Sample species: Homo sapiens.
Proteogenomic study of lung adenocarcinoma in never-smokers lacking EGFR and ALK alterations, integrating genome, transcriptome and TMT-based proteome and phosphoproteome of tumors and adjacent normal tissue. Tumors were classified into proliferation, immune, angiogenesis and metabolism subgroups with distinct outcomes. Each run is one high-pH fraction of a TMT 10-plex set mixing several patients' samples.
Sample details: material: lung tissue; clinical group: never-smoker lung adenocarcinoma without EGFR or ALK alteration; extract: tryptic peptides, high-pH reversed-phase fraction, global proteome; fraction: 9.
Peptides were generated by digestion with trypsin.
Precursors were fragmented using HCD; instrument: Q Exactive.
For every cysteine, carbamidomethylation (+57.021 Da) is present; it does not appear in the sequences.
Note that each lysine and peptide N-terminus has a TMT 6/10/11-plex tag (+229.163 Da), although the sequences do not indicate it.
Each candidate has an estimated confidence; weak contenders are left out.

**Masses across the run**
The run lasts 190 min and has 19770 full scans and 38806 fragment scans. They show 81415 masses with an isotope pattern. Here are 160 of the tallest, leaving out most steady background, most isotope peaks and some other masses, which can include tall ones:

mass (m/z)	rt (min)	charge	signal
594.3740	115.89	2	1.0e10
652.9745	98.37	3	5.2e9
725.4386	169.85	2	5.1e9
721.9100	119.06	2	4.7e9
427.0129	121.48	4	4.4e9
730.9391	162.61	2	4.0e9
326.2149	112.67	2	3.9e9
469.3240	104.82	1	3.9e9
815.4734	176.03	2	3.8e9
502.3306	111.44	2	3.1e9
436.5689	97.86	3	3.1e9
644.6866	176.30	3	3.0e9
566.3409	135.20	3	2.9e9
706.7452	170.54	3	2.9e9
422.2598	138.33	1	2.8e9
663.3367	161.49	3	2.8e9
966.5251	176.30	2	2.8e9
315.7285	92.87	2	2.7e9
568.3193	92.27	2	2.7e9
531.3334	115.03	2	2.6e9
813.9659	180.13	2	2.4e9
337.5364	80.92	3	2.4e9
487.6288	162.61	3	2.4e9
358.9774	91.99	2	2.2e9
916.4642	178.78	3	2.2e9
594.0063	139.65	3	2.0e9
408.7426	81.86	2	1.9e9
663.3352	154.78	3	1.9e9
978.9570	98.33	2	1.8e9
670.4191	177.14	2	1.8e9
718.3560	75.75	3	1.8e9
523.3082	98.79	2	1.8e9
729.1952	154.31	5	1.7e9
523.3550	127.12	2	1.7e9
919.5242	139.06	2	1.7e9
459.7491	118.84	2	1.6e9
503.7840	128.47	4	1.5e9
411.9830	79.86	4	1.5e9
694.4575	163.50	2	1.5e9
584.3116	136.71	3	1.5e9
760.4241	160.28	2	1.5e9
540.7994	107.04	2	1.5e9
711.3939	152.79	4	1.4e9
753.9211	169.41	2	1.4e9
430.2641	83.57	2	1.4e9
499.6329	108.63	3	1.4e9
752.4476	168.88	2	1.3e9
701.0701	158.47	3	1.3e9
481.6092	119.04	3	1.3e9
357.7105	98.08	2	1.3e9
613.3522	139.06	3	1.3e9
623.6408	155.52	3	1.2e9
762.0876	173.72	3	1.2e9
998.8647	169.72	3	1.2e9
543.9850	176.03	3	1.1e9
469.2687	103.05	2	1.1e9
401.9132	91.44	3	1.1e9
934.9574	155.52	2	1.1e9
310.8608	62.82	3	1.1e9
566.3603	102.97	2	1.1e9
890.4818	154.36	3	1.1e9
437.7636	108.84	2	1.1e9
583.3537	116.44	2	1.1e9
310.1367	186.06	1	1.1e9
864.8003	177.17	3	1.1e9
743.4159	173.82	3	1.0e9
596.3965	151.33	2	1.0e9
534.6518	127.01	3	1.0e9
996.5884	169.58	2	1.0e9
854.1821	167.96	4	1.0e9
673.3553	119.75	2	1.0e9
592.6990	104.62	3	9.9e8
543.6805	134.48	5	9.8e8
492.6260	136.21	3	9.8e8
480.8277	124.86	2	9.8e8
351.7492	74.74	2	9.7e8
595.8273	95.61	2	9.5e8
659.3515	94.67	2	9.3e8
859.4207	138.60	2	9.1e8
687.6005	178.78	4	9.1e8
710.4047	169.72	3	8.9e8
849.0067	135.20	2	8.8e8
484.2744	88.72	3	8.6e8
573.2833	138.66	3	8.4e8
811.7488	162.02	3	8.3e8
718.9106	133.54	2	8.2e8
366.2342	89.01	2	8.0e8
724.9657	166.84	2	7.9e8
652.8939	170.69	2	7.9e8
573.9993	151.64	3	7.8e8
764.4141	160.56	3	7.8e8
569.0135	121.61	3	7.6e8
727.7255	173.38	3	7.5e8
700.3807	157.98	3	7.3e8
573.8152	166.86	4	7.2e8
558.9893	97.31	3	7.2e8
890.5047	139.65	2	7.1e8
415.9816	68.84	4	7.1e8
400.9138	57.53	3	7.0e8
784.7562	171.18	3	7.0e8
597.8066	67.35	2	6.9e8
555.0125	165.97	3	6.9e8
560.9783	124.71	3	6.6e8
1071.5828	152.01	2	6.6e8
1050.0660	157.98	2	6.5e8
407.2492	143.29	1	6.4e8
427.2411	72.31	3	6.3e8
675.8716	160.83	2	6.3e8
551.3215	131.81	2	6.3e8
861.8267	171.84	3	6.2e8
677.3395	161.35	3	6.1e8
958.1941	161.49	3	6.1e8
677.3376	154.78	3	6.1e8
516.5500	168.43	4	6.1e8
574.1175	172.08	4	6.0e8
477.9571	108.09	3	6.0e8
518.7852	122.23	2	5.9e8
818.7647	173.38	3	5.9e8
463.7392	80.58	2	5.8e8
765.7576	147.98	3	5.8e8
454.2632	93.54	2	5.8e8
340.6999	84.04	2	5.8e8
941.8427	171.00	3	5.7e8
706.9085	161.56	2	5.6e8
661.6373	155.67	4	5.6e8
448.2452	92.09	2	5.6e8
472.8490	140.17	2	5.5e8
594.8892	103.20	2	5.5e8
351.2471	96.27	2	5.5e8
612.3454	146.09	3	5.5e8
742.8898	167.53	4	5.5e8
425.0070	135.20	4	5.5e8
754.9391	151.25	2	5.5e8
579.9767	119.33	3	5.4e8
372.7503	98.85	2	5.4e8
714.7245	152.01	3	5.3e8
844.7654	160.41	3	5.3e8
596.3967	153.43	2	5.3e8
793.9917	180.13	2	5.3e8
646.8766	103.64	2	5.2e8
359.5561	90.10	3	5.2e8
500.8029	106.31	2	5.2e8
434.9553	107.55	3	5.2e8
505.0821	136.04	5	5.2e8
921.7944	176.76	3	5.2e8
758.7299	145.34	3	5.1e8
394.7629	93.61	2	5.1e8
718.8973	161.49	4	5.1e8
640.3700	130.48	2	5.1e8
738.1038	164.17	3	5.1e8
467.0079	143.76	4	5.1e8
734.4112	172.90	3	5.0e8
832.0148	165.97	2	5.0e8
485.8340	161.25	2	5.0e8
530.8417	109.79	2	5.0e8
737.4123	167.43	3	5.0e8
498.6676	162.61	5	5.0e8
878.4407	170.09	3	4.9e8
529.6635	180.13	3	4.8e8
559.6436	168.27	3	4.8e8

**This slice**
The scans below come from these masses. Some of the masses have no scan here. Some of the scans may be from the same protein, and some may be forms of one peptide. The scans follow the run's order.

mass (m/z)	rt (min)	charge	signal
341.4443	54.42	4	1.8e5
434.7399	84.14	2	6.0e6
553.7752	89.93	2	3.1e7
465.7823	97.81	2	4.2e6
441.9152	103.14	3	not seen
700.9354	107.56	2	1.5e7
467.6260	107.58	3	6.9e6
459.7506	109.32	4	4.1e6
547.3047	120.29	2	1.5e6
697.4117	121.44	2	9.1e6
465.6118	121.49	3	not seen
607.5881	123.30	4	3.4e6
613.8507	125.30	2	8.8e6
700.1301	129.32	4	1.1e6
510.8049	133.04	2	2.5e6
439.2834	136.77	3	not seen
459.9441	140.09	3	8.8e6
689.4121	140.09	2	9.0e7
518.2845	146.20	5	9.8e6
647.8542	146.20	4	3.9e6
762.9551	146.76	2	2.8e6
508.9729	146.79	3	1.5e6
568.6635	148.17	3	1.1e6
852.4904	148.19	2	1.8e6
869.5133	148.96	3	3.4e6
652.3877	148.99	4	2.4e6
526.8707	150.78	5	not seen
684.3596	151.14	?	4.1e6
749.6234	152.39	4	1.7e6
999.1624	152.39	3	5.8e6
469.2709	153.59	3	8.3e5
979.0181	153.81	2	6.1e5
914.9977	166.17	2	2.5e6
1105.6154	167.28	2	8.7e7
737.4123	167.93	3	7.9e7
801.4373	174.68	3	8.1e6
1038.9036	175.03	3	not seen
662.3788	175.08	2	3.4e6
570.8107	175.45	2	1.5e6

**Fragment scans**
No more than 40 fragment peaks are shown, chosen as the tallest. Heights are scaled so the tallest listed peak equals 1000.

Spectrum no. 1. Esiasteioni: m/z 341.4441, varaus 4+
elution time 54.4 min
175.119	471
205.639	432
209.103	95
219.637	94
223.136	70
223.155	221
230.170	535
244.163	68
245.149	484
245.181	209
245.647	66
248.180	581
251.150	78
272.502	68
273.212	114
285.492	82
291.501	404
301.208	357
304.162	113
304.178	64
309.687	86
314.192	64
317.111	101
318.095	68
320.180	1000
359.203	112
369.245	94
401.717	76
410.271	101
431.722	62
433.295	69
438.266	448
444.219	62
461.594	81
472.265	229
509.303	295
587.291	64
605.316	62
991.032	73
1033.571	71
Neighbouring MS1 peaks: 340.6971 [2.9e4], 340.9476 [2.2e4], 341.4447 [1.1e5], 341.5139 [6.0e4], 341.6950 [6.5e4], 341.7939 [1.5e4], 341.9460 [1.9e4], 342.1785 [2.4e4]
Fragment annotation: y1 at 175.119, b2(2+) at 219.637, whole tag at 230.170, y4(2+) at 245.149, a1 at 273.212, y7(3+) at 285.492, b1 at 301.208, y2-NH3 at 314.192, y6(2+) at 359.203, a2 at 410.271, b2 at 438.266, y4-NH3 at 472.265, b3 at 509.303, y5-NH3 at 587.291
Proposed peptide: AHAHLDTGRR - 0.99
Source protein: Neutral alpha-glucosidase AB (GANAB, Q14697)

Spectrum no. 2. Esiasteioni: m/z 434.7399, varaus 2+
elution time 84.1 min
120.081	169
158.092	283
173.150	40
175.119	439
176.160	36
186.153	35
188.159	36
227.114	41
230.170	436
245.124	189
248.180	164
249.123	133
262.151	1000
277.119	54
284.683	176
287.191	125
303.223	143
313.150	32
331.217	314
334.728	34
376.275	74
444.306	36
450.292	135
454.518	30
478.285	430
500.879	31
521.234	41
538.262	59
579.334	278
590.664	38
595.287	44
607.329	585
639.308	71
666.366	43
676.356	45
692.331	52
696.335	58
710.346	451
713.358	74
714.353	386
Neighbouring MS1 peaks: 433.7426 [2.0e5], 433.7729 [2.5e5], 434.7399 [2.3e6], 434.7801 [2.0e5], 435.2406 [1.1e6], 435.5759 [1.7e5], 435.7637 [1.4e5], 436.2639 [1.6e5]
Fragment annotation: nothing assigned
Proposed peptide: unidentified

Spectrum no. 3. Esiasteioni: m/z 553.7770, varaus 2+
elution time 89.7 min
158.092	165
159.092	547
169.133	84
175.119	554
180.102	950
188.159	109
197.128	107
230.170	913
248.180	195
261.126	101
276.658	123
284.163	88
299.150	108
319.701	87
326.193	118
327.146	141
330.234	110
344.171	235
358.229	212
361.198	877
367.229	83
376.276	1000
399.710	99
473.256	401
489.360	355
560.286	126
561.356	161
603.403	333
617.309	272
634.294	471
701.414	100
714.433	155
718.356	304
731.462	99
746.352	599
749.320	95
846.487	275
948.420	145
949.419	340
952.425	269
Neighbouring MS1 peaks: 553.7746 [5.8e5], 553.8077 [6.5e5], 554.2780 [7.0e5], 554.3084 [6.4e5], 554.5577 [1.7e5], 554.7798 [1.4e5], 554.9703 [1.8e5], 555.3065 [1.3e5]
Fragment annotation: y1-NH3 at 158.092, imm(W) at 159.092, y1 at 175.119, whole tag at 230.170, a1 at 330.234, y2-NH3 at 344.171, b1 at 358.229, y2 at 361.198, b2 at 473.256, b3 at 560.286, b4 at 617.309, y5 at 634.294, a5 at 718.356, b5 at 746.352, y6 at 749.320
Proposed peptide: QDSGEWR - 0.99
Source protein: Phosphopentomutase (PGM2, Q96G03)

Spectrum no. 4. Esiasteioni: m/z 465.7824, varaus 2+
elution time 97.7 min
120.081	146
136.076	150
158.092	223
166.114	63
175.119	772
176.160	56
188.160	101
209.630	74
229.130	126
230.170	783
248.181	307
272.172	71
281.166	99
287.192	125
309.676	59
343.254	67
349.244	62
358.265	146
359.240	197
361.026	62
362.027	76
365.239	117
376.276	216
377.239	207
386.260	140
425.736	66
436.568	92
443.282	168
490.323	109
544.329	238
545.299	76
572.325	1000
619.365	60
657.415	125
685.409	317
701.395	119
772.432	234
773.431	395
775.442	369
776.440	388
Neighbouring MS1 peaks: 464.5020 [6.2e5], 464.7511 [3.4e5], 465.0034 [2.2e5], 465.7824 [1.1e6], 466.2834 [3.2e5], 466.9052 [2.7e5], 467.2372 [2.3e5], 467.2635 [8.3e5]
Fragment annotation: y1-NH3 at 158.092, y1 at 175.119, y2-NH3 at 229.130, whole tag at 230.170, b1 at 287.192, a2 at 358.265, y3 at 359.240, b2 at 386.260, b3 at 443.282, a4 at 544.329, y5 at 545.299, b4 at 572.325, a5 at 657.415, b5 at 685.409
Proposed peptide: GVGELAR - 0.80 or other - 0.20
Source protein: Tripartite motif-containing protein 26 (TRIM26, Q12899), if the peptide is right

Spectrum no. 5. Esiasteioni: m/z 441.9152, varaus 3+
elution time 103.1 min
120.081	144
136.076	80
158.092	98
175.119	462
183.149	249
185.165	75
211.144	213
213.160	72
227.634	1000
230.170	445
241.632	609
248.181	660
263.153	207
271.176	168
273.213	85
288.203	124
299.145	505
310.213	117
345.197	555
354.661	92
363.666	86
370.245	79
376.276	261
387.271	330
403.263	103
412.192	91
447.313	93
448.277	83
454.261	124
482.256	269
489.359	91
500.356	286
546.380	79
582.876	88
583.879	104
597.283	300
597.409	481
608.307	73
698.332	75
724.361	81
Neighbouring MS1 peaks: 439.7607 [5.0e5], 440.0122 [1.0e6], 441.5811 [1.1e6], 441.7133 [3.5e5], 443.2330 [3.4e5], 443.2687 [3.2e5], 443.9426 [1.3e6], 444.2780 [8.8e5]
Fragment annotation: y1-NH3 at 158.092, y1 at 175.119, PI-CO internal at 183.149, IV-CO internal at 185.165, PI internal at 211.144, IV internal at 213.160, whole tag at 230.170, b2(2+) at 241.632, y2-NH3 at 271.176, y2 at 288.203, b3(2+) at 299.145, PIV internal at 310.213, b1 at 345.197, b4-H2O(2+) at 354.661, b4(2+) at 363.666, y3-NH3 at 370.245, y3 at 387.271, b5(2+) at 412.192, a2 at 454.261, b2 at 482.256, y4 at 500.356, b3 at 597.283, y5 at 597.409
Proposed peptide: DHDEPIVLR picked at isotope +1 - 0.99
Source protein: Cell migration-inducing and hyaluronan-binding protein (CEMIP, Q8WUJ3)

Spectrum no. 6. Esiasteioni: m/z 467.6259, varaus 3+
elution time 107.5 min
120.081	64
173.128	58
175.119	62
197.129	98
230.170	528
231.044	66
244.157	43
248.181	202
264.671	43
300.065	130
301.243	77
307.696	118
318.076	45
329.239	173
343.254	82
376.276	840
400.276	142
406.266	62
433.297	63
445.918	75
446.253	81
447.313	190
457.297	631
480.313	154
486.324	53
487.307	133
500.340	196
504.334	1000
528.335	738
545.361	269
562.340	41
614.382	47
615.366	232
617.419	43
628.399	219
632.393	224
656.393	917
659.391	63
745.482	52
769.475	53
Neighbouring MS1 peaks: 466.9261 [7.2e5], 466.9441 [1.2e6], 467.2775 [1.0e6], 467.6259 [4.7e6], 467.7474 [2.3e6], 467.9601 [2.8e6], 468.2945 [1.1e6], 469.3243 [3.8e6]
Fragment annotation: whole tag at 230.170, y3-NH3(2+) at 244.157, a1 at 301.243, b1 at 329.239, y1 at 376.276, b2 at 400.276, y2 at 447.313, b3 at 457.297, y3-H2O at 486.324, y3-NH3 at 487.307, a4 at 500.340, y3 at 504.334, b4 at 528.335, y4-H2O at 614.382, y4-NH3 at 615.366, a5 at 628.399, y4 at 632.393, b5 at 656.393, y5 at 745.482, b6 at 769.475
Proposed peptide: VAGAQIQGAK - 0.99
Source protein: NAD(P) transhydrogenase, mitochondrial (NNT, Q13423)

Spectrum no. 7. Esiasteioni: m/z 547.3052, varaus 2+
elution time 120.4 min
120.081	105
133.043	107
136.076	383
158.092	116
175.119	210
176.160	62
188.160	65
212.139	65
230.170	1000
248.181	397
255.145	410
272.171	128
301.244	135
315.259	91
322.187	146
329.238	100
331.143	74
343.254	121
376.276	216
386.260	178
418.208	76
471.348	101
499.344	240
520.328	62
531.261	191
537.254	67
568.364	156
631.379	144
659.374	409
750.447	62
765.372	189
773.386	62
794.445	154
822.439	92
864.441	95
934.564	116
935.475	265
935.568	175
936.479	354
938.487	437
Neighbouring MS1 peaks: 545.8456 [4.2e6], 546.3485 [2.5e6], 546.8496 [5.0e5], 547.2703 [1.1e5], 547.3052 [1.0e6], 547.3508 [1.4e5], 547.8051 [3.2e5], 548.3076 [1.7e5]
Fragment annotation: imm(C(cam)) at 133.043, imm(Y) at 136.076, y1-NH3 at 158.092, y1 at 175.119, whole tag at 230.170, y2-NH3 at 255.145, y2 at 272.171, a1 at 301.244, b1 at 329.238, GLC internal at 331.143, b2 at 386.260, y3-NH3 at 418.208, a3 at 471.348, b3 at 499.344, a4 at 631.379, b4 at 659.374, y6 at 765.372, a5 at 794.445, b5 at 822.439
Proposed peptide: VGLCYPR - 0.99
Source protein: Cell migration-inducing and hyaluronan-binding protein (CEMIP, Q8WUJ3)

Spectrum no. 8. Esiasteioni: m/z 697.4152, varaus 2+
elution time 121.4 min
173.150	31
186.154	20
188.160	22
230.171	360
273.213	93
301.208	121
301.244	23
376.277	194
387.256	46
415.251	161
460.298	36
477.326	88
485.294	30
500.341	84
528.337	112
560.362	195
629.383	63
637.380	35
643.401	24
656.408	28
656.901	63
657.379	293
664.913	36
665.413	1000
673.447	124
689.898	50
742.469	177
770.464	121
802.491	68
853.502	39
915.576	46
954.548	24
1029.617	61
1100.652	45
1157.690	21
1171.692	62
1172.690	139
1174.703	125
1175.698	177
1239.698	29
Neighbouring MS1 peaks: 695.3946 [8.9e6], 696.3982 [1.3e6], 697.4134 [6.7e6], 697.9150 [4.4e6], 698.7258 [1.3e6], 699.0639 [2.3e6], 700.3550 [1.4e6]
Fragment annotation: whole tag at 230.171, a1 at 273.213, b1 at 301.208, y1 at 376.277, a2 at 387.256, b2 at 415.251, y2-NH3 at 460.298, y2 at 477.326, a3 at 500.341, b3 at 528.337, y3-CH4SO at 560.362, a4 at 629.383, b4 at 657.379, p-CH4SO(2+) at 665.413, y4-CH4SO at 673.447, a5 at 742.469, b5 at 770.464, y5-CH4SO at 802.491, b6-CH4SO at 853.502, y6-CH4SO at 915.576, b7-CH4SO at 954.548, y7-CH4SO at 1029.617
Proposed peptide: ANLEIM[Oxidation]TK - 0.90
Source protein: HLA class II histocompatibility antigen, DR alpha chain (HLA-DRA, P01903)

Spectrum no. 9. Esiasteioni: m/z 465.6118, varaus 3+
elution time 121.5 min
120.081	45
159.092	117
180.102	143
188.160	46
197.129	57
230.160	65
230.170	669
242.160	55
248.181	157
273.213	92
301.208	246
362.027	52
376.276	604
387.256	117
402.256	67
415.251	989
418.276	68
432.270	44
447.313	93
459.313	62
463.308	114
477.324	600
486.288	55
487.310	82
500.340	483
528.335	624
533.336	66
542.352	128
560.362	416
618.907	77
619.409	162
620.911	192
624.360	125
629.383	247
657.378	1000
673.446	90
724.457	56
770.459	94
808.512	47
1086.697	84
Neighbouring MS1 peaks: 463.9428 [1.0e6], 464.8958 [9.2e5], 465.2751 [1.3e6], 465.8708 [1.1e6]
Fragment annotation: y2-H2O(2+) at 230.160, whole tag at 230.170, a1 at 273.213, b1 at 301.208, y1 at 376.276, a2 at 387.256, b2 at 415.251, y2-H2O at 459.313, y2 at 477.324, a3 at 500.340, b3 at 528.335, y3-CH4SO at 560.362, y3 at 624.360, a4 at 629.383, b4 at 657.378, y4-CH4SO at 673.446, b5 at 770.459
Proposed peptide: ANLEIM[Oxidation]TK picked at isotope +1 - 0.99
Source protein: HLA class II histocompatibility antigen, DR alpha chain (HLA-DRA, P01903)

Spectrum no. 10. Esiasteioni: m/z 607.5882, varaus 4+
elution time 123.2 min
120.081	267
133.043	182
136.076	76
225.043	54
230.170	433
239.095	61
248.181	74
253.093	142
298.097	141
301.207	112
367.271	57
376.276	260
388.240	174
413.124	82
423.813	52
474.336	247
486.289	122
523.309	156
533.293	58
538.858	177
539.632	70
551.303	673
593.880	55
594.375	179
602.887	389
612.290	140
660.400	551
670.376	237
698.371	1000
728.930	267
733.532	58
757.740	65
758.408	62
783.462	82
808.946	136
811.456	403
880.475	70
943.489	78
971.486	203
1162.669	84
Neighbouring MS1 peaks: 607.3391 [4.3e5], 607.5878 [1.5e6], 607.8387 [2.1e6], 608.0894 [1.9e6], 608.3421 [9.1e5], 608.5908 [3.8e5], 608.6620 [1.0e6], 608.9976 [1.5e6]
Fragment annotation: imm(F) at 120.081, imm(C(cam)) at 133.043, imm(Y) at 136.076, whole tag at 230.170, HD internal at 253.093, CH internal at 298.097, b1 at 301.207, y2(2+) at 367.271, y1 at 376.276, b2 at 388.240, CHD internal at 413.124, y3(2+) at 423.813, y4(2+) at 474.336, y8(3+) at 486.289, a3 at 523.309, b3-H2O at 533.293, y5(2+) at 538.858, y9(3+) at 539.632, b3 at 551.303, y6-H2O(2+) at 593.880, y6-NH3(2+) at 594.375, y6(2+) at 602.887, b8(2+) at 612.290, y7(2+) at 660.400, a4 at 670.376, b4 at 698.371, y8(2+) at 728.930, y2 at 733.532, a5 at 783.462, y9(2+) at 808.946, b5 at 811.456, a6 at 943.489, b6 at 971.486
Proposed peptide: ASYFICHDQETIKK - 0.99
Source protein: Phosphopentomutase (PGM2, Q96G03)

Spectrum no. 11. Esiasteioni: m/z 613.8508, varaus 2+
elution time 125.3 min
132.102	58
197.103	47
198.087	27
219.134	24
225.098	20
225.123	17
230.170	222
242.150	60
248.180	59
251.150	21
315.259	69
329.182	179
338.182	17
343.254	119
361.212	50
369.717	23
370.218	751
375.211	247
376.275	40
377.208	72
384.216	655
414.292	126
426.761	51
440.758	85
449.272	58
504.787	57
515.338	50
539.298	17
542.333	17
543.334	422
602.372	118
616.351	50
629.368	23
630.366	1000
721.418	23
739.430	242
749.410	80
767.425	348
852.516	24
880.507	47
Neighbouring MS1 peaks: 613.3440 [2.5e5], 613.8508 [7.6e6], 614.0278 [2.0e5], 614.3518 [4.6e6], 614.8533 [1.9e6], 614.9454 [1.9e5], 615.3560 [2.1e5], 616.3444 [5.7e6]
Fragment annotation: y1 at 132.102, SH-CO internal at 197.103, y2 at 219.134, SH internal at 225.098, whole tag at 230.170, LQ internal at 242.150, HL internal at 251.150, a1 at 315.259, y3-H2O at 329.182, SHL internal at 338.182, b1 at 343.254, b5-H2O(2+) at 375.211, b5(2+) at 384.216, b2 at 414.292, b6(2+) at 440.758, b7(2+) at 504.787, a3 at 515.338, b8-H2O(2+) at 539.298, b3 at 543.334, a4 at 602.372, b4 at 630.366, a5 at 739.430, b5-H2O at 749.410, b5 at 767.425, a6 at 852.516, b6 at 880.507
Proposed peptide: IAESHLQSI - 0.99
Source protein: Protein phosphatase 1 regulatory subunit 1B (PPP1R1B, Q9UD71)

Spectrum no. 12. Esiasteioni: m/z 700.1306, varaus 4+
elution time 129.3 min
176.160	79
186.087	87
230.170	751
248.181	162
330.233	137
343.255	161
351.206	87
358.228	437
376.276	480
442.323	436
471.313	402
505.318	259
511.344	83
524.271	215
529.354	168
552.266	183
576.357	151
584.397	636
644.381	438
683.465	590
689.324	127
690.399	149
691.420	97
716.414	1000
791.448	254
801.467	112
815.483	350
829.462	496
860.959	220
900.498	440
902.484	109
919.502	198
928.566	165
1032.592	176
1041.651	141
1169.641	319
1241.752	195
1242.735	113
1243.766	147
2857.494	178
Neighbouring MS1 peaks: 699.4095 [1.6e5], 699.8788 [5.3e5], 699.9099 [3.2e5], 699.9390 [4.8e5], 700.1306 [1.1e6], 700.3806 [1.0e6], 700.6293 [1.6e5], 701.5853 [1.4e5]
Fragment annotation: whole tag at 230.170, b1 at 343.255, y1 at 376.276, b2 at 442.323, y2 at 505.318, b3-H2O at 511.344, b3 at 529.354, y3 at 576.357, b4 at 644.381, y4 at 690.399, y5 at 791.448, a6 at 801.467, b6 at 829.462, b7 at 900.498, y6-NH3 at 902.484, y6 at 919.502, y7 at 1032.592, y8 at 1169.641
Proposed peptide: LVSDGQALPEM[Oxidation]EIHLQTNAEK - 0.90
Source protein: Heat shock protein 75 kDa, mitochondrial (TRAP1, Q12931)

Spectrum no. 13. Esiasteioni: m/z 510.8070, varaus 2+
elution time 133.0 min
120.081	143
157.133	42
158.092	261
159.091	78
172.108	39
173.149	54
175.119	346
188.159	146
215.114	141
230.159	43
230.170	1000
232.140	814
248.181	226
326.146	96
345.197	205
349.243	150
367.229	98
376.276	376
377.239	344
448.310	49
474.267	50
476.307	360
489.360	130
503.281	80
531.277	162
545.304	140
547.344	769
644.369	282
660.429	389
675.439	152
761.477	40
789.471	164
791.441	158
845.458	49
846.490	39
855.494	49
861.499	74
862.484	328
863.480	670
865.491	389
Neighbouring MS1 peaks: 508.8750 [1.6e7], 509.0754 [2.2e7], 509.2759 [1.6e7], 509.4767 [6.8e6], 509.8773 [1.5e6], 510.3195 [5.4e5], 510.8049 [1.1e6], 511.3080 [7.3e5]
Fragment annotation: imm(F) at 120.081, y1-NH3 at 158.092, y1 at 175.119, y2-NH3 at 215.114, whole tag at 230.170, y2 at 232.140, a1 at 349.243, b1 at 377.239, a2 at 448.310, y4 at 474.267, b2 at 476.307, y5 at 545.304, b3 at 547.344, y6 at 644.369, b4 at 660.429, a5 at 761.477, b5 at 789.471, b6 at 846.490
Proposed peptide: FVALEGR - 0.99
Source protein: Cell migration-inducing and hyaluronan-binding protein (CEMIP, Q8WUJ3)

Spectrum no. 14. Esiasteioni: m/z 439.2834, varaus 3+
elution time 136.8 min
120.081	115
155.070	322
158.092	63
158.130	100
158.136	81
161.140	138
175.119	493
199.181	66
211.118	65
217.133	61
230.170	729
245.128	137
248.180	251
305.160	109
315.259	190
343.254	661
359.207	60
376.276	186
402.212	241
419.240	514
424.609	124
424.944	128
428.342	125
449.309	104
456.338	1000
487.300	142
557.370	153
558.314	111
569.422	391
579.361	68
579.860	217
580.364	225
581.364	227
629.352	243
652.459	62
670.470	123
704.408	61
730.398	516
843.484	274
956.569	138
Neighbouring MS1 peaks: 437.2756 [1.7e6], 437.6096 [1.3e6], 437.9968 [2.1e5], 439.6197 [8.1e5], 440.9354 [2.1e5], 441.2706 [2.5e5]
Fragment annotation: imm(F) at 120.081, y1-NH3 at 158.092, y1 at 175.119, PF-CO internal at 217.133, whole tag at 230.170, PF internal at 245.128, y2-NH3 at 305.160, a1 at 315.259, b1 at 343.254, y3-NH3 at 402.212, y3 at 419.240, a2 at 428.342, b6(2+) at 449.309, b2 at 456.338, y8(2+) at 487.300, y4-NH3 at 558.314, b3 at 569.422, y5-NH3 at 629.352, b4-H2O at 652.459, b4 at 670.470, y6-NH3 at 730.398, y7-NH3 at 843.484, y8-NH3 at 956.569
Proposed peptide: IILTARPFR - 0.99
Source protein: Neutral alpha-glucosidase AB (GANAB, Q14697)

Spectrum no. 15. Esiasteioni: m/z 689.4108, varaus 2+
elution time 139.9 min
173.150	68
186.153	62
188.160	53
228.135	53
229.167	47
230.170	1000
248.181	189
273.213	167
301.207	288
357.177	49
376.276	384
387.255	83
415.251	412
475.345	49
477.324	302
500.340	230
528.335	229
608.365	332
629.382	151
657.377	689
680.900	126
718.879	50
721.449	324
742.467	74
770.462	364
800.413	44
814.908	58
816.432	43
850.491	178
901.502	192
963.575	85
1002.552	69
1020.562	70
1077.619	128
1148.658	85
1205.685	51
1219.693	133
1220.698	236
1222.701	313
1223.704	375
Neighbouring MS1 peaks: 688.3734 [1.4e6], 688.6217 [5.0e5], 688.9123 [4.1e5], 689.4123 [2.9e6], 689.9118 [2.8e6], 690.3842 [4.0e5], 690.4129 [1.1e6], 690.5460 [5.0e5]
Against scan 8, the neutral mass is about 16.01 Da lighter. Recurring here: scan 8's b1, b2, b3, b4, b5, y1 and y2.
Fragment annotation: NL internal at 228.135, whole tag at 230.170, a1 at 273.213, b1 at 301.207, NLE internal at 357.177, y1 at 376.276, a2 at 387.255, b2 at 415.251, y2 at 477.324, a3 at 500.340, b3 at 528.335, y3 at 608.365, a4 at 629.382, b4 at 657.377, p-NH3(2+) at 680.900, y4 at 721.449, a5 at 742.467, b5 at 770.462, y5 at 850.491, b6 at 901.502, y6 at 963.575, b7 at 1002.552, y7 at 1077.619
Proposed peptide: ANLEIMTK - 0.99
Source protein: HLA class II histocompatibility antigen, DR alpha chain (HLA-DRA, P01903)

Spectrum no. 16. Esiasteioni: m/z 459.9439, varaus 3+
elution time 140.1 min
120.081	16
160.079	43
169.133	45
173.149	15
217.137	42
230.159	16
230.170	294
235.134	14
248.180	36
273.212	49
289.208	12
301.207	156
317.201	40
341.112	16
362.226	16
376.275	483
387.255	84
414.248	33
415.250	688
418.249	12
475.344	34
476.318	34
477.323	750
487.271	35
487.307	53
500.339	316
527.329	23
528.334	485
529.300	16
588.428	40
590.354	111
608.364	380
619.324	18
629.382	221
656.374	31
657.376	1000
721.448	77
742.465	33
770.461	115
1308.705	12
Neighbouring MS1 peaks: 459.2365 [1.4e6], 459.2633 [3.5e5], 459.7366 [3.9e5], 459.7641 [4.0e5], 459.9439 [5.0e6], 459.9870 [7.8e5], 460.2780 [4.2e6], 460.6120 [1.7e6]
The same neutral mass as scan 15, in a different charge state and at about the same time. Shared peaks include that scan's b2, b3, b4, b5, y1, y2, y3 and y4.
Fragment annotation: y2-H2O(2+) at 230.159, whole tag at 230.170, a1 at 273.212, b1 at 301.207, y1 at 376.275, a2 at 387.255, b2 at 415.250, y2 at 477.323, a3 at 500.339, b3 at 528.334, y3-H2O at 590.354, y3 at 608.364, a4 at 629.382, b4 at 657.376, y4 at 721.448, a5 at 742.465, b5 at 770.461
Proposed peptide: ANLEIMTK - 0.99
Source protein: HLA class II histocompatibility antigen, DR alpha chain (HLA-DRA, P01903)

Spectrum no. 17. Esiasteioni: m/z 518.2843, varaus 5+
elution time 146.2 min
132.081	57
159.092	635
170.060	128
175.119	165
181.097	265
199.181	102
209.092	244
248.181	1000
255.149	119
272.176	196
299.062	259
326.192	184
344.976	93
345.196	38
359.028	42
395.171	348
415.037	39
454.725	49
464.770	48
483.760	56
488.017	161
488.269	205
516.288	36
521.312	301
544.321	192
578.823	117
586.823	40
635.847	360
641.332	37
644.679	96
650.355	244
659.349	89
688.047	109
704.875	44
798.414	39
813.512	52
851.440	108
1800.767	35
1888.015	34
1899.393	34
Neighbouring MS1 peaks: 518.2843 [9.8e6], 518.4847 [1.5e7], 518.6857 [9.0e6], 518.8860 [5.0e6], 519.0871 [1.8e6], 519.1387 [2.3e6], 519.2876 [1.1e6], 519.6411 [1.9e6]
Fragment annotation: imm(W) at 159.092, y1 at 175.119, y8(2+) at 464.770, y9(2+) at 521.312, y5 at 544.321, y10(2+) at 578.823, y11(2+) at 635.847, y6-H2O at 641.332, b9-H2O(2+) at 650.355, y6 at 659.349, y15-H2O(2+) at 851.440
Proposed peptide: EPWLLPSQHNDIIRDALGQR - 0.90
Source protein: Neutral alpha-glucosidase AB (GANAB, Q14697)

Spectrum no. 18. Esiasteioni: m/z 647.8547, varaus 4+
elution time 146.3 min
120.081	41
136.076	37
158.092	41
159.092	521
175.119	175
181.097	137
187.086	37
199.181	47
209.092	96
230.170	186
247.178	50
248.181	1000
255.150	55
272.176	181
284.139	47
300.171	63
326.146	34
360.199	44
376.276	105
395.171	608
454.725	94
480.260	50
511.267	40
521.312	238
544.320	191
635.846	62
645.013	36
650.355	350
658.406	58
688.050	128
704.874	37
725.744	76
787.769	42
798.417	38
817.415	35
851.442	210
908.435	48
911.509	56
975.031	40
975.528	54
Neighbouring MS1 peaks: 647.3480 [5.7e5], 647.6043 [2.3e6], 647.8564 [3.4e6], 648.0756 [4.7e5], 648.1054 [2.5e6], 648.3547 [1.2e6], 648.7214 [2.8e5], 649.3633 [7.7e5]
Fragment annotation: y1-NH3 at 158.092, imm(W) at 159.092, y1 at 175.119, whole tag at 230.170, y3 at 360.199, y9(2+) at 521.312, y5 at 544.320, y11(2+) at 635.846, b9-H2O(2+) at 650.355, y7-NH3 at 798.417, y15-H2O(2+) at 851.442, y8-NH3 at 911.509
Proposed peptide: EPWLLPSQHNDIIRDALGQR picked at isotope +1 - 0.85 or other - 0.15
Source protein: Neutral alpha-glucosidase AB (GANAB, Q14697)

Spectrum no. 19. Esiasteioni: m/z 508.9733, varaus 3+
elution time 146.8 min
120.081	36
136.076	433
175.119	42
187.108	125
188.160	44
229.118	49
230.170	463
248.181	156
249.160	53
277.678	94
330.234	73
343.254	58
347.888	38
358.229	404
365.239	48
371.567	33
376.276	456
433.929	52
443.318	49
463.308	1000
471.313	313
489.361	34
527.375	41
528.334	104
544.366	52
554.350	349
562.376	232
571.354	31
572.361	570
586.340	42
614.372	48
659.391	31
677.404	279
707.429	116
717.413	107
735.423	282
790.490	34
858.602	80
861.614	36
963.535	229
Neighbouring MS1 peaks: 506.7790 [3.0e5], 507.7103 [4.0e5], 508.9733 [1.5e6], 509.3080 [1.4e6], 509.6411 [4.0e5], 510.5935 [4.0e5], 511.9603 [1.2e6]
Fragment annotation: imm(Y) at 136.076, VS internal at 187.108, LD internal at 229.118, whole tag at 230.170, a1 at 330.234, b1 at 358.229, y1 at 376.276, a2 at 443.318, y2 at 463.308, b2 at 471.313, a3 at 544.366, b3-H2O at 554.350, y3 at 562.376, b3 at 572.361, y4-H2O at 659.391, y4 at 677.404, a4 at 707.429, b4-H2O at 717.413, b4 at 735.423, y5 at 790.490, b6 at 963.535
Proposed peptide: QLTYLDVSK - 0.99
Source protein: Erbin (ERBIN, Q96RT1)

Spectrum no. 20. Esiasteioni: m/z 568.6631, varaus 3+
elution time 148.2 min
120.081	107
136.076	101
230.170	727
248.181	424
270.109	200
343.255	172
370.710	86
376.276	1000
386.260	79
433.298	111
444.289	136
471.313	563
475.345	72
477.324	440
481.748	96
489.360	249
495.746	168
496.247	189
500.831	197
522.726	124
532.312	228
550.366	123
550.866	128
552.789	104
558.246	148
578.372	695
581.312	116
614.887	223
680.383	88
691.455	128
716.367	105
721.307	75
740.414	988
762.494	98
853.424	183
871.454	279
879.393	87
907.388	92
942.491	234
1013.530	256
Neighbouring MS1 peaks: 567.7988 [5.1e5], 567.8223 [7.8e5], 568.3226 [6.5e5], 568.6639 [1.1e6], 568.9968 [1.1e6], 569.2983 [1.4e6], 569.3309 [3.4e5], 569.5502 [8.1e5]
Fragment annotation: whole tag at 230.170, PGD internal at 270.109, b1 at 343.255, y1 at 376.276, b2 at 471.313, y2 at 477.324, y3 at 578.372, y4 at 691.455, b5 at 740.414, y5 at 762.494, b6 at 871.454, b7 at 942.491, b8 at 1013.530
Proposed peptide: LQPGDMAAITTK - 0.99
Source protein: Superkiller complex protein 2 (SKIC2, Q15477)

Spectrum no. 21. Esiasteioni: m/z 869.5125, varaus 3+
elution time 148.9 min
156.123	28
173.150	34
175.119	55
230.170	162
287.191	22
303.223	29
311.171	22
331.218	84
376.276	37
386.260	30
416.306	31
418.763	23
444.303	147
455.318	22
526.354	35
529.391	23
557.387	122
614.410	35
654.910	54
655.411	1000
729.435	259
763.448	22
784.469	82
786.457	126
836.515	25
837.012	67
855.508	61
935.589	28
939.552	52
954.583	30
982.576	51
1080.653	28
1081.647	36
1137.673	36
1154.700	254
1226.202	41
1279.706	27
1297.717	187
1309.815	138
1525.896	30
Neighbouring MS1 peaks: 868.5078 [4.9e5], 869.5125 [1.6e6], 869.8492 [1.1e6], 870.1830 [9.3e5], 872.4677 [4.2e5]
Fragment annotation: y1 at 175.119, whole tag at 230.170, y5(2+) at 287.191, a1 at 303.223, PNV internal at 311.171, b1 at 331.218, a2 at 416.306, b2 at 444.303, PK internal at 455.318, PKA internal at 526.354, a3 at 529.391, b3 at 557.387, b4 at 614.410, y10(2+) at 655.411, b5 at 729.435, y12(2+) at 763.448, y7 at 784.469, b6 at 786.457, PKAPNV internal at 836.515, y8 at 855.508, y16(2+) at 939.552, a8 at 954.583, b8 at 982.576, b9 at 1081.647, b11-H2O at 1279.706, b11 at 1297.717, y10 at 1309.815, y12 at 1525.896
Proposed peptide: TLLGDGPVVTDPKAPNVVVTR - 0.99
Source protein: Rho GDP-dissociation inhibitor 2 (ARHGDIB, P52566)

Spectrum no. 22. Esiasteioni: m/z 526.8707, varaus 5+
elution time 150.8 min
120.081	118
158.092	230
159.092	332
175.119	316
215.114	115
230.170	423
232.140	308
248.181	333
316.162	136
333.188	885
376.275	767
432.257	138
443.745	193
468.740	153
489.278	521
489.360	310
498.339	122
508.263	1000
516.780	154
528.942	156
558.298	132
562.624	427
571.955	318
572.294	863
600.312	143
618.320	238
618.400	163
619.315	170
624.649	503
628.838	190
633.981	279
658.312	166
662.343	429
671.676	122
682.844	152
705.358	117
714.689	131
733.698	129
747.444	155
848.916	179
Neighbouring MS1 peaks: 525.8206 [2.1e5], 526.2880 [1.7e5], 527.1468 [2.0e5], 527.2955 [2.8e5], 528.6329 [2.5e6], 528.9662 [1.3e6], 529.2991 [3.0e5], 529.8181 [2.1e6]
Fragment annotation: y1-NH3 at 158.092, imm(W) at 159.092, y1 at 175.119, y2-NH3 at 215.114, whole tag at 230.170, y2 at 232.140, y3-NH3 at 316.162, y3 at 333.188, y4 at 432.257, y5 at 489.278, b2 at 508.263, b10(3+) at 528.942, b11(3+) at 571.955, y6-H2O at 600.312, y6 at 618.320, b12(3+) at 633.981, b8(2+) at 658.312, b13(3+) at 671.676, b14(3+) at 714.689, b15(3+) at 733.698, b11-NH3(2+) at 848.916
Proposed peptide: YDHQREQELREWIEGVTGR - 0.99
Source protein: Calponin-1 (CNN1, P51911)

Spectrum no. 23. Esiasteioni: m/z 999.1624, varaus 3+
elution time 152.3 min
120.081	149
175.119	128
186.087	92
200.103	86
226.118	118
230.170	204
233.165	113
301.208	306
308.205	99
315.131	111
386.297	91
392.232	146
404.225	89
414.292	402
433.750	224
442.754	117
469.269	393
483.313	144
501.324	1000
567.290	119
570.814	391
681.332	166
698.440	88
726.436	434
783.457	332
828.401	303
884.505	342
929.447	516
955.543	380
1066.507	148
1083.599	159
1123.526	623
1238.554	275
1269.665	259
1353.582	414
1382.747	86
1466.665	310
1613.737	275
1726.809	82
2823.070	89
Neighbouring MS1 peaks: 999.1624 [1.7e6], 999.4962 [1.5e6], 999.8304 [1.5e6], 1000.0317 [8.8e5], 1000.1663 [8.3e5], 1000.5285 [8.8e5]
Fragment annotation: imm(F) at 120.081, y1 at 175.119, QG internal at 186.087, AQ internal at 200.103, PQ internal at 226.118, whole tag at 230.170, b1 at 301.208, QGE internal at 315.131, a2 at 386.297, y3 at 404.225, b2 at 414.292, b3-H2O at 483.313, b3 at 501.324, y4 at 567.290, y5 at 681.332, a5 at 698.440, b5 at 726.436, b6 at 783.457, y6 at 828.401, b7 at 884.505, y7 at 929.447, b8 at 955.543, y8 at 1066.507, b9 at 1083.599, y9 at 1123.526, y10 at 1238.554, b11 at 1269.665, y11 at 1353.582, b12 at 1382.747, y12 at 1466.665, y13 at 1613.737, y14 at 1726.809
Proposed peptide: ALSPQGTAQGELFLDDGHTFNYQTR - 0.99
Source protein: Neutral alpha-glucosidase AB (GANAB, Q14697)

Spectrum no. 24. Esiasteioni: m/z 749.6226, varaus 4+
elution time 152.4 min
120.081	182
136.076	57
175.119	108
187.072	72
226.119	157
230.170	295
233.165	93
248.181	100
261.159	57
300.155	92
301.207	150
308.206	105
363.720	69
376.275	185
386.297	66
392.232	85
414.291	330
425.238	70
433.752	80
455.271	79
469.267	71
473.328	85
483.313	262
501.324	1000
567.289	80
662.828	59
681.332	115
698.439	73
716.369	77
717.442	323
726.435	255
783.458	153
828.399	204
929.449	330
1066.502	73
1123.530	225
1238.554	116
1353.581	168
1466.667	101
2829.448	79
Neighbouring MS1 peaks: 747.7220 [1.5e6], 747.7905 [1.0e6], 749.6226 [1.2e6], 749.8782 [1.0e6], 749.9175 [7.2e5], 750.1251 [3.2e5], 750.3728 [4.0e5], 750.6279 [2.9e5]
The same neutral mass as scan 23, at another charge and at about the same time. Recurring here: that scan's y5, y6, y7, y8, y9, y10, y11 and y12.
Fragment annotation: imm(F) at 120.081, imm(Y) at 136.076, y1 at 175.119, GE internal at 187.072, PQ internal at 226.119, whole tag at 230.170, LF-CO internal at 233.165, LF internal at 261.159, GEL internal at 300.155, b1 at 301.207, a2 at 386.297, b2 at 414.291, a3 at 473.328, b3-H2O at 483.313, b3 at 501.324, y4 at 567.289, y5 at 681.332, a5 at 698.439, b5 at 726.435, b6 at 783.458, y6 at 828.399, y7 at 929.449, y8 at 1066.502, y9 at 1123.530, y10 at 1238.554, y11 at 1353.581, y12 at 1466.667
Proposed peptide: ALSPQGTAQGELFLDDGHTFNYQTR - 0.99
Source protein: Neutral alpha-glucosidase AB (GANAB, Q14697)

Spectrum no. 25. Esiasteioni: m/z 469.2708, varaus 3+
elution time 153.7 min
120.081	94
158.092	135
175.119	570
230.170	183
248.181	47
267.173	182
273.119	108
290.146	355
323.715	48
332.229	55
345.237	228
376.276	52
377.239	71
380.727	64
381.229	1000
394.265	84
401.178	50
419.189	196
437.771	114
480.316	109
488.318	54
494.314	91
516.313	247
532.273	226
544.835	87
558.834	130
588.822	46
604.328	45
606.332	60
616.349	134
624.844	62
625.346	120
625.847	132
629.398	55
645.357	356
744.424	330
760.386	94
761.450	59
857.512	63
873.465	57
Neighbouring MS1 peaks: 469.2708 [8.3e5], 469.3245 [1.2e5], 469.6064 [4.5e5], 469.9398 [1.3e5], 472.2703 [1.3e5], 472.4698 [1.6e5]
Fragment annotation: imm(F) at 120.081, y1-NH3 at 158.092, y1 at 175.119, whole tag at 230.170, b2(2+) at 267.173, y2-NH3 at 273.119, y2 at 290.146, b3(2+) at 323.715, b1 at 377.239, b4(2+) at 381.229, y3-H2O at 401.178, y3 at 419.189, b5(2+) at 437.771, b6(2+) at 494.314, b2-NH3 at 516.313, y4 at 532.273, b7(2+) at 558.834, b8(2+) at 616.349, b3-NH3 at 629.398, y5 at 645.357, b4-NH3 at 744.424, y6 at 760.386, b4 at 761.450, b5-NH3 at 857.512, y7 at 873.465
Proposed peptide: FRLDLLEDR - 0.99
Source protein: Neutral alpha-glucosidase AB (GANAB, Q14697)

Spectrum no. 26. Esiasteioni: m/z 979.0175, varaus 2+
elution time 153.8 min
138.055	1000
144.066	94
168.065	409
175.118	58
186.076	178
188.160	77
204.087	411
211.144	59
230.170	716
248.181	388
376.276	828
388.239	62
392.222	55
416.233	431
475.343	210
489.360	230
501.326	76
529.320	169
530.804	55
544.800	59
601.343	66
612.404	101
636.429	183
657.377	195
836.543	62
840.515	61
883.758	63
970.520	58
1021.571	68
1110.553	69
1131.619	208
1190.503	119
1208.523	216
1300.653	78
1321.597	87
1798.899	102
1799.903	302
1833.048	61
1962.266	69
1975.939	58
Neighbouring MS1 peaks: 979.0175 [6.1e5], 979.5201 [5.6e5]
Fragment annotation: whole tag at 230.170, y1 at 376.276, a2 at 388.239, b2 at 416.233, y2 at 489.360, a3 at 501.326, b3 at 529.320, y3 at 636.429, b4 at 657.377, y5 at 836.543, b9-H2O at 1190.503, b9 at 1208.523, y9 at 1300.653, b10 at 1321.597
Proposed peptide: GELQCCGSSLFLK - 0.99
Source protein: Phospholipid-transporting ATPase ABCA3 (ABCA3, Q99758)

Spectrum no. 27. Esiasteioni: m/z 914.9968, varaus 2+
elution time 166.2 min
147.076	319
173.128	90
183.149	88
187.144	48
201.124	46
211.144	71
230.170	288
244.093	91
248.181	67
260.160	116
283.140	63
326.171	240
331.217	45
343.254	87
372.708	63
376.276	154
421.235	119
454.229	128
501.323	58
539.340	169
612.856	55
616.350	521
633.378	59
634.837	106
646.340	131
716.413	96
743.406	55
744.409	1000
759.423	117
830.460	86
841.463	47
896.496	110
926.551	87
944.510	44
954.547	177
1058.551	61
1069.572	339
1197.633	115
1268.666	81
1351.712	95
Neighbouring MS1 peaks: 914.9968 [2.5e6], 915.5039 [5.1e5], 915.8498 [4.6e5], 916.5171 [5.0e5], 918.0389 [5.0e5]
Fragment annotation: y1 at 147.076, IS-CO internal at 173.128, PL-CO internal at 183.149, IS internal at 201.124, PL internal at 211.144, whole tag at 230.170, DQ internal at 244.093, y2 at 260.160, PLD internal at 326.171, b1 at 343.254, DQPL internal at 454.229, b3 at 501.323, b4 at 616.350, a5 at 716.413, b5 at 744.409, b6 at 841.463, a7 at 926.551, b7 at 954.547, b8 at 1069.572, b9 at 1197.633, b10 at 1268.666, b11-H2O at 1351.712
Proposed peptide: LGTDQPLDQATISLQ - 0.99
Source protein: Calponin-1 (CNN1, P51911)

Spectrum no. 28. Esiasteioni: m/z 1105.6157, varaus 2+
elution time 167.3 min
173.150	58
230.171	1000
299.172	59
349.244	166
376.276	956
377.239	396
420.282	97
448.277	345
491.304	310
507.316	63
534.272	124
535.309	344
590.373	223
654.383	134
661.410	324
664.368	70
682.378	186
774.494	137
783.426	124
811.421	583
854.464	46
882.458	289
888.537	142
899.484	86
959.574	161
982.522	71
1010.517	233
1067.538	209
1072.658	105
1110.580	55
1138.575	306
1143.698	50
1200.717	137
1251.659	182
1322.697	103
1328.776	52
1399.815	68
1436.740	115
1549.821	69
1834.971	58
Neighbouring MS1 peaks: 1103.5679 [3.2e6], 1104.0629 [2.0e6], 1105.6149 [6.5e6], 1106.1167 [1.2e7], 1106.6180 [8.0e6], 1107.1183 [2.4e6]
Fragment annotation: whole tag at 230.171, LAN internal at 299.172, a1 at 349.244, y1 at 376.276, b1 at 377.239, a2 at 420.282, b2 at 448.277, y2 at 491.304, a3 at 507.316, b3 at 535.309, y3 at 590.373, a4 at 654.383, y4 at 661.410, b4-H2O at 664.368, b4 at 682.378, y5 at 774.494, a5 at 783.426, b5 at 811.421, a6 at 854.464, b6 at 882.458, y6 at 888.537, y7 at 959.574, a7 at 982.522, b7 at 1010.517, b8 at 1067.538, y8 at 1072.658, a9 at 1110.580, b9 at 1138.575, y9 at 1143.698, y10 at 1200.717, b10 at 1251.659, b11 at 1322.697, y11 at 1328.776, y12 at 1399.815, b12 at 1436.740, b13 at 1549.821, b16 at 1834.971
Proposed peptide: FASFEAQGALANIAVDK - 0.99
Source protein: HLA class II histocompatibility antigen, DR alpha chain (HLA-DRA, P01903)

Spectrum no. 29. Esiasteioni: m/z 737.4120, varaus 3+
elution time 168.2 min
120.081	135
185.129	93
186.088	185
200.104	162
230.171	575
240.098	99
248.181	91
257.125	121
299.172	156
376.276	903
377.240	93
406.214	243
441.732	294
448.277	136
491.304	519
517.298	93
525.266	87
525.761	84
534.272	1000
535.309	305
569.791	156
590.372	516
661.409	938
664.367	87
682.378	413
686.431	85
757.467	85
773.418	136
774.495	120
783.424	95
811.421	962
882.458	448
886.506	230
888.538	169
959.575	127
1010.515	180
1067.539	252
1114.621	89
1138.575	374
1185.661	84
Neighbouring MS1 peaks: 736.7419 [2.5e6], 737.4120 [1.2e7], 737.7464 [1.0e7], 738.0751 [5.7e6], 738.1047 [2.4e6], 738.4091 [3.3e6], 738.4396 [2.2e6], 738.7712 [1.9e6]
Same neutral mass as scan 28, in a different charge state. Recurring here: that scan's b9, y1, y2, y3, y4, y5, y6 and y7.
Fragment annotation: imm(F) at 120.081, AL internal at 185.129, QG internal at 186.088, AQ internal at 200.104, whole tag at 230.171, AQG internal at 257.125, LAN internal at 299.172, y1 at 376.276, b1 at 377.240, b2 at 448.277, y2 at 491.304, b3-H2O at 517.298, b3 at 535.309, y3 at 590.372, y4 at 661.409, b4-H2O at 664.367, b4 at 682.378, y5-NH3 at 757.467, y5 at 774.495, a5 at 783.424, b5 at 811.421, b6 at 882.458, y6 at 888.538, y7 at 959.575, b7 at 1010.515, b8 at 1067.539, b9 at 1138.575
Proposed peptide: FASFEAQGALANIAVDK - 0.99
Source protein: HLA class II histocompatibility antigen, DR alpha chain (HLA-DRA, P01903)

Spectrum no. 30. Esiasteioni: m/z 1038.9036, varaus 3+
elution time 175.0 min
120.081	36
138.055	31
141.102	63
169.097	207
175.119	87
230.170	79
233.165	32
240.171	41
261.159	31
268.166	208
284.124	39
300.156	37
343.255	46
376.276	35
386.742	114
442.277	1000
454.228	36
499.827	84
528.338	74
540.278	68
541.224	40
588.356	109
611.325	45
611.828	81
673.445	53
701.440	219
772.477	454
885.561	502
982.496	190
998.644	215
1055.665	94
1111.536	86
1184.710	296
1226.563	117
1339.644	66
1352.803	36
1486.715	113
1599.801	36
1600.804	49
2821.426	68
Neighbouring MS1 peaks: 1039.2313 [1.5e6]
Fragment annotation: imm(F) at 120.081, PA-CO internal at 141.102, PA internal at 169.097, y1 at 175.119, whole tag at 230.170, IF-CO internal at 233.165, IF internal at 261.159, PAV internal at 268.166, GEP internal at 284.124, IGE internal at 300.156, b1 at 343.255, y4 at 442.277, y5-NH3 at 540.278, b4 at 588.356, a5 at 673.445, b5 at 701.440, b6 at 772.477, b7 at 885.561, y10-CH4SO at 982.496, b8 at 998.644, b9 at 1055.665, y11-CH4SO at 1111.536, b10 at 1184.710, y12-CH4SO at 1226.563, y13-CH4SO at 1339.644, b12 at 1352.803, y14-CH4SO at 1486.715, y15-CH4SO at 1599.801, y15-CH4SO 13C at 1600.804
Proposed peptide: LSTGIALIGEPAVIFLDEPSTGM[Oxidation]DPVAR - 0.75 or LSTGIALIGEPAVIFLDEP[Oxidation]STGMDPVAR - 0.15
Source protein: Phospholipid-transporting ATPase ABCA3 (ABCA3, Q99758)

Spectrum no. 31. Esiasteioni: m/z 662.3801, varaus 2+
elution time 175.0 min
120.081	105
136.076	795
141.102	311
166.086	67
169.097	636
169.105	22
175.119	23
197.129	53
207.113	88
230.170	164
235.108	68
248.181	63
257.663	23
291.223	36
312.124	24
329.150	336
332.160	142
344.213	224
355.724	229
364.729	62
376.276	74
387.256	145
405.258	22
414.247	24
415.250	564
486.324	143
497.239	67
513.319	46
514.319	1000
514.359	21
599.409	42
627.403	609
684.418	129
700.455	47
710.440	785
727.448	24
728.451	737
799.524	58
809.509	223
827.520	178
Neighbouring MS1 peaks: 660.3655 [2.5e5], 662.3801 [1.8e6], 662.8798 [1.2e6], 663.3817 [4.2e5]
Fragment annotation: imm(F) at 120.081, imm(Y) at 136.076, PA-CO internal at 141.102, y1 at 166.086, PA internal at 169.097, VP internal at 197.129, AY-CO internal at 207.113, whole tag at 230.170, AY internal at 235.108, y2 at 329.150, PAY internal at 332.160, b1 at 344.213, a2 at 387.256, b2 at 415.250, a3 at 486.324, y4 at 497.239, b3 at 514.319, a4 at 599.409, b4 at 627.403, a5 at 700.455, b5-H2O at 710.440, b5 at 728.451, a6 at 799.524, b6-H2O at 809.509, b6 at 827.520
Proposed peptide: NAVITVPAYF - 0.99
Source protein: Heat shock 70 kDa protein 1A (HSPA1A, P0DMV8) (or a close relative)

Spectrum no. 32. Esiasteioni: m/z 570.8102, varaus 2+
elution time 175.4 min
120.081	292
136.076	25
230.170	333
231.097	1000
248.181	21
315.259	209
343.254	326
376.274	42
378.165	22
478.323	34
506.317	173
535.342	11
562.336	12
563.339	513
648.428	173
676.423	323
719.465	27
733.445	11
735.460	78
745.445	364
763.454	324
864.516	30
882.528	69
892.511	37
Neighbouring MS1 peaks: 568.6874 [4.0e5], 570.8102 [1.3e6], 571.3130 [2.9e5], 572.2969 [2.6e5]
Fragment annotation: imm(F) at 120.081, imm(Y) at 136.076, whole tag at 230.170, y2 at 231.097, a1 at 315.259, b1 at 343.254, y3 at 378.165, a2 at 478.323, b2 at 506.317, a3 at 535.342, b3 at 563.339, a4 at 648.428, b4 at 676.423, a5 at 735.460, b5-H2O at 745.445, b5 at 763.454, b6-H2O at 892.511
Proposed peptide: IYGISFPD - 0.99
Source protein: Threonine--tRNA ligase 1, cytoplasmic (TARS1, P26639) (or a close relative)

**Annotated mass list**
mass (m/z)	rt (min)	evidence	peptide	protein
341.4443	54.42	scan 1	AHAHLDTGRR	GANAB
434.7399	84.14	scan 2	unknown	-
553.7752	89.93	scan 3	QDSGEWR	PGM2
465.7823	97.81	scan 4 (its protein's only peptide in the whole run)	GVGELAR (uncertain)	TRIM26, if the peptide is right (rests on one peptide)
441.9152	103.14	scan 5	DHDEPIVLR picked at isotope +1	CEMIP
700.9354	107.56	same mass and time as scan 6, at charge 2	VAGAQIQGAK	NNT
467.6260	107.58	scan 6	VAGAQIQGAK	NNT
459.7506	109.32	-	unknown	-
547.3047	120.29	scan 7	VGLCYPR	CEMIP
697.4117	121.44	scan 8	ANLEIM[Oxidation]TK	HLA-DRA
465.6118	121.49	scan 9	ANLEIM[Oxidation]TK picked at isotope +1	HLA-DRA
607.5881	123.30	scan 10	ASYFICHDQETIKK	PGM2
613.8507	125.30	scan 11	IAESHLQSI	PPP1R1B
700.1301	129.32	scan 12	LVSDGQALPEM[Oxidation]EIHLQTNAEK	TRAP1
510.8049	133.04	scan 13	FVALEGR	CEMIP
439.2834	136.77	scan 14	IILTARPFR	GANAB
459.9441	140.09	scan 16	ANLEIMTK	HLA-DRA
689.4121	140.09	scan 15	ANLEIMTK	HLA-DRA
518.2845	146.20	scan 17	EPWLLPSQHNDIIRDALGQR	GANAB
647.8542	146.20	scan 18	EPWLLPSQHNDIIRDALGQR picked at isotope +1	GANAB
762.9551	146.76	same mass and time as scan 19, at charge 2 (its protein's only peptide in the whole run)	QLTYLDVSK	ERBIN (rests on one peptide)
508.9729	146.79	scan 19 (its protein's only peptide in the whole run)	QLTYLDVSK	ERBIN (rests on one peptide)
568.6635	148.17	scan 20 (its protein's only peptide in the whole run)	LQPGDMAAITTK	SKIC2 (rests on one peptide)
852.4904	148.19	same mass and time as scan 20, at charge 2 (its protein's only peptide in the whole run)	LQPGDMAAITTK	SKIC2 (rests on one peptide)
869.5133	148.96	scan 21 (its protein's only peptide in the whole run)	TLLGDGPVVTDPKAPNVVVTR	ARHGDIB (rests on one peptide)
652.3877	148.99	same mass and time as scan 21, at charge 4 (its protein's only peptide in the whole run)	TLLGDGPVVTDPKAPNVVVTR	ARHGDIB (rests on one peptide)
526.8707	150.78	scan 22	YDHQREQELREWIEGVTGR	CNN1
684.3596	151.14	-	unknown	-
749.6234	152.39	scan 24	ALSPQGTAQGELFLDDGHTFNYQTR	GANAB
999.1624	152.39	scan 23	ALSPQGTAQGELFLDDGHTFNYQTR	GANAB
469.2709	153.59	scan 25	FRLDLLEDR	GANAB
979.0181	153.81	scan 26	GELQCCGSSLFLK	ABCA3
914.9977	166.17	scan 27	LGTDQPLDQATISLQ	CNN1
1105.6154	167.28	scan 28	FASFEAQGALANIAVDK	HLA-DRA
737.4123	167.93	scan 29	FASFEAQGALANIAVDK	HLA-DRA
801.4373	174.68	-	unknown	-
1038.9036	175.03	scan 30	LSTGIALIGEPAVIFLDEPSTGM[Oxidation]DPVAR (site uncertain)	ABCA3
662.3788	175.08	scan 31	NAVITVPAYF	HSPA1A (or a close relative)
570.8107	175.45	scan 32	IYGISFPD	TARS1 (or a close relative)

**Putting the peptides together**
- Scans 1, 14, 17, 18, 23, 24 and 25: 5 peptides of Neutral alpha-glucosidase AB (GANAB, Q14697). These scans cover residues 149-164, 675-704 and 833-857 of its 944 residues.
- Scans 3 and 10: 2 peptides of Phosphopentomutase (PGM2, Q96G03). These scans cover residues 334-340 and 479-492 of its 612 residues.
- Scans 5, 7 and 13: 3 peptides of Cell migration-inducing and hyaluronan-binding protein (CEMIP, Q8WUJ3). These scans cover residues 87-95, 895-901 and 1080-1086 of its 1361 residues.
- Scans 8, 9, 15, 16, 28 and 29: 2 peptides of HLA class II histocompatibility antigen, DR alpha chain (HLA-DRA, P01903). These scans cover residues 76-100 of its 254 residues.
- Scans 22 and 27: 2 peptides of Calponin-1 (CNN1, P51911). These scans cover residues 26-44 and 193-207 of its 297 residues.
- Scans 26 and 30: 2 peptides of Phospholipid-transporting ATPase ABCA3 (ABCA3, Q99758). These scans cover residues 739-751 and 1523-1550 of its 1704 residues.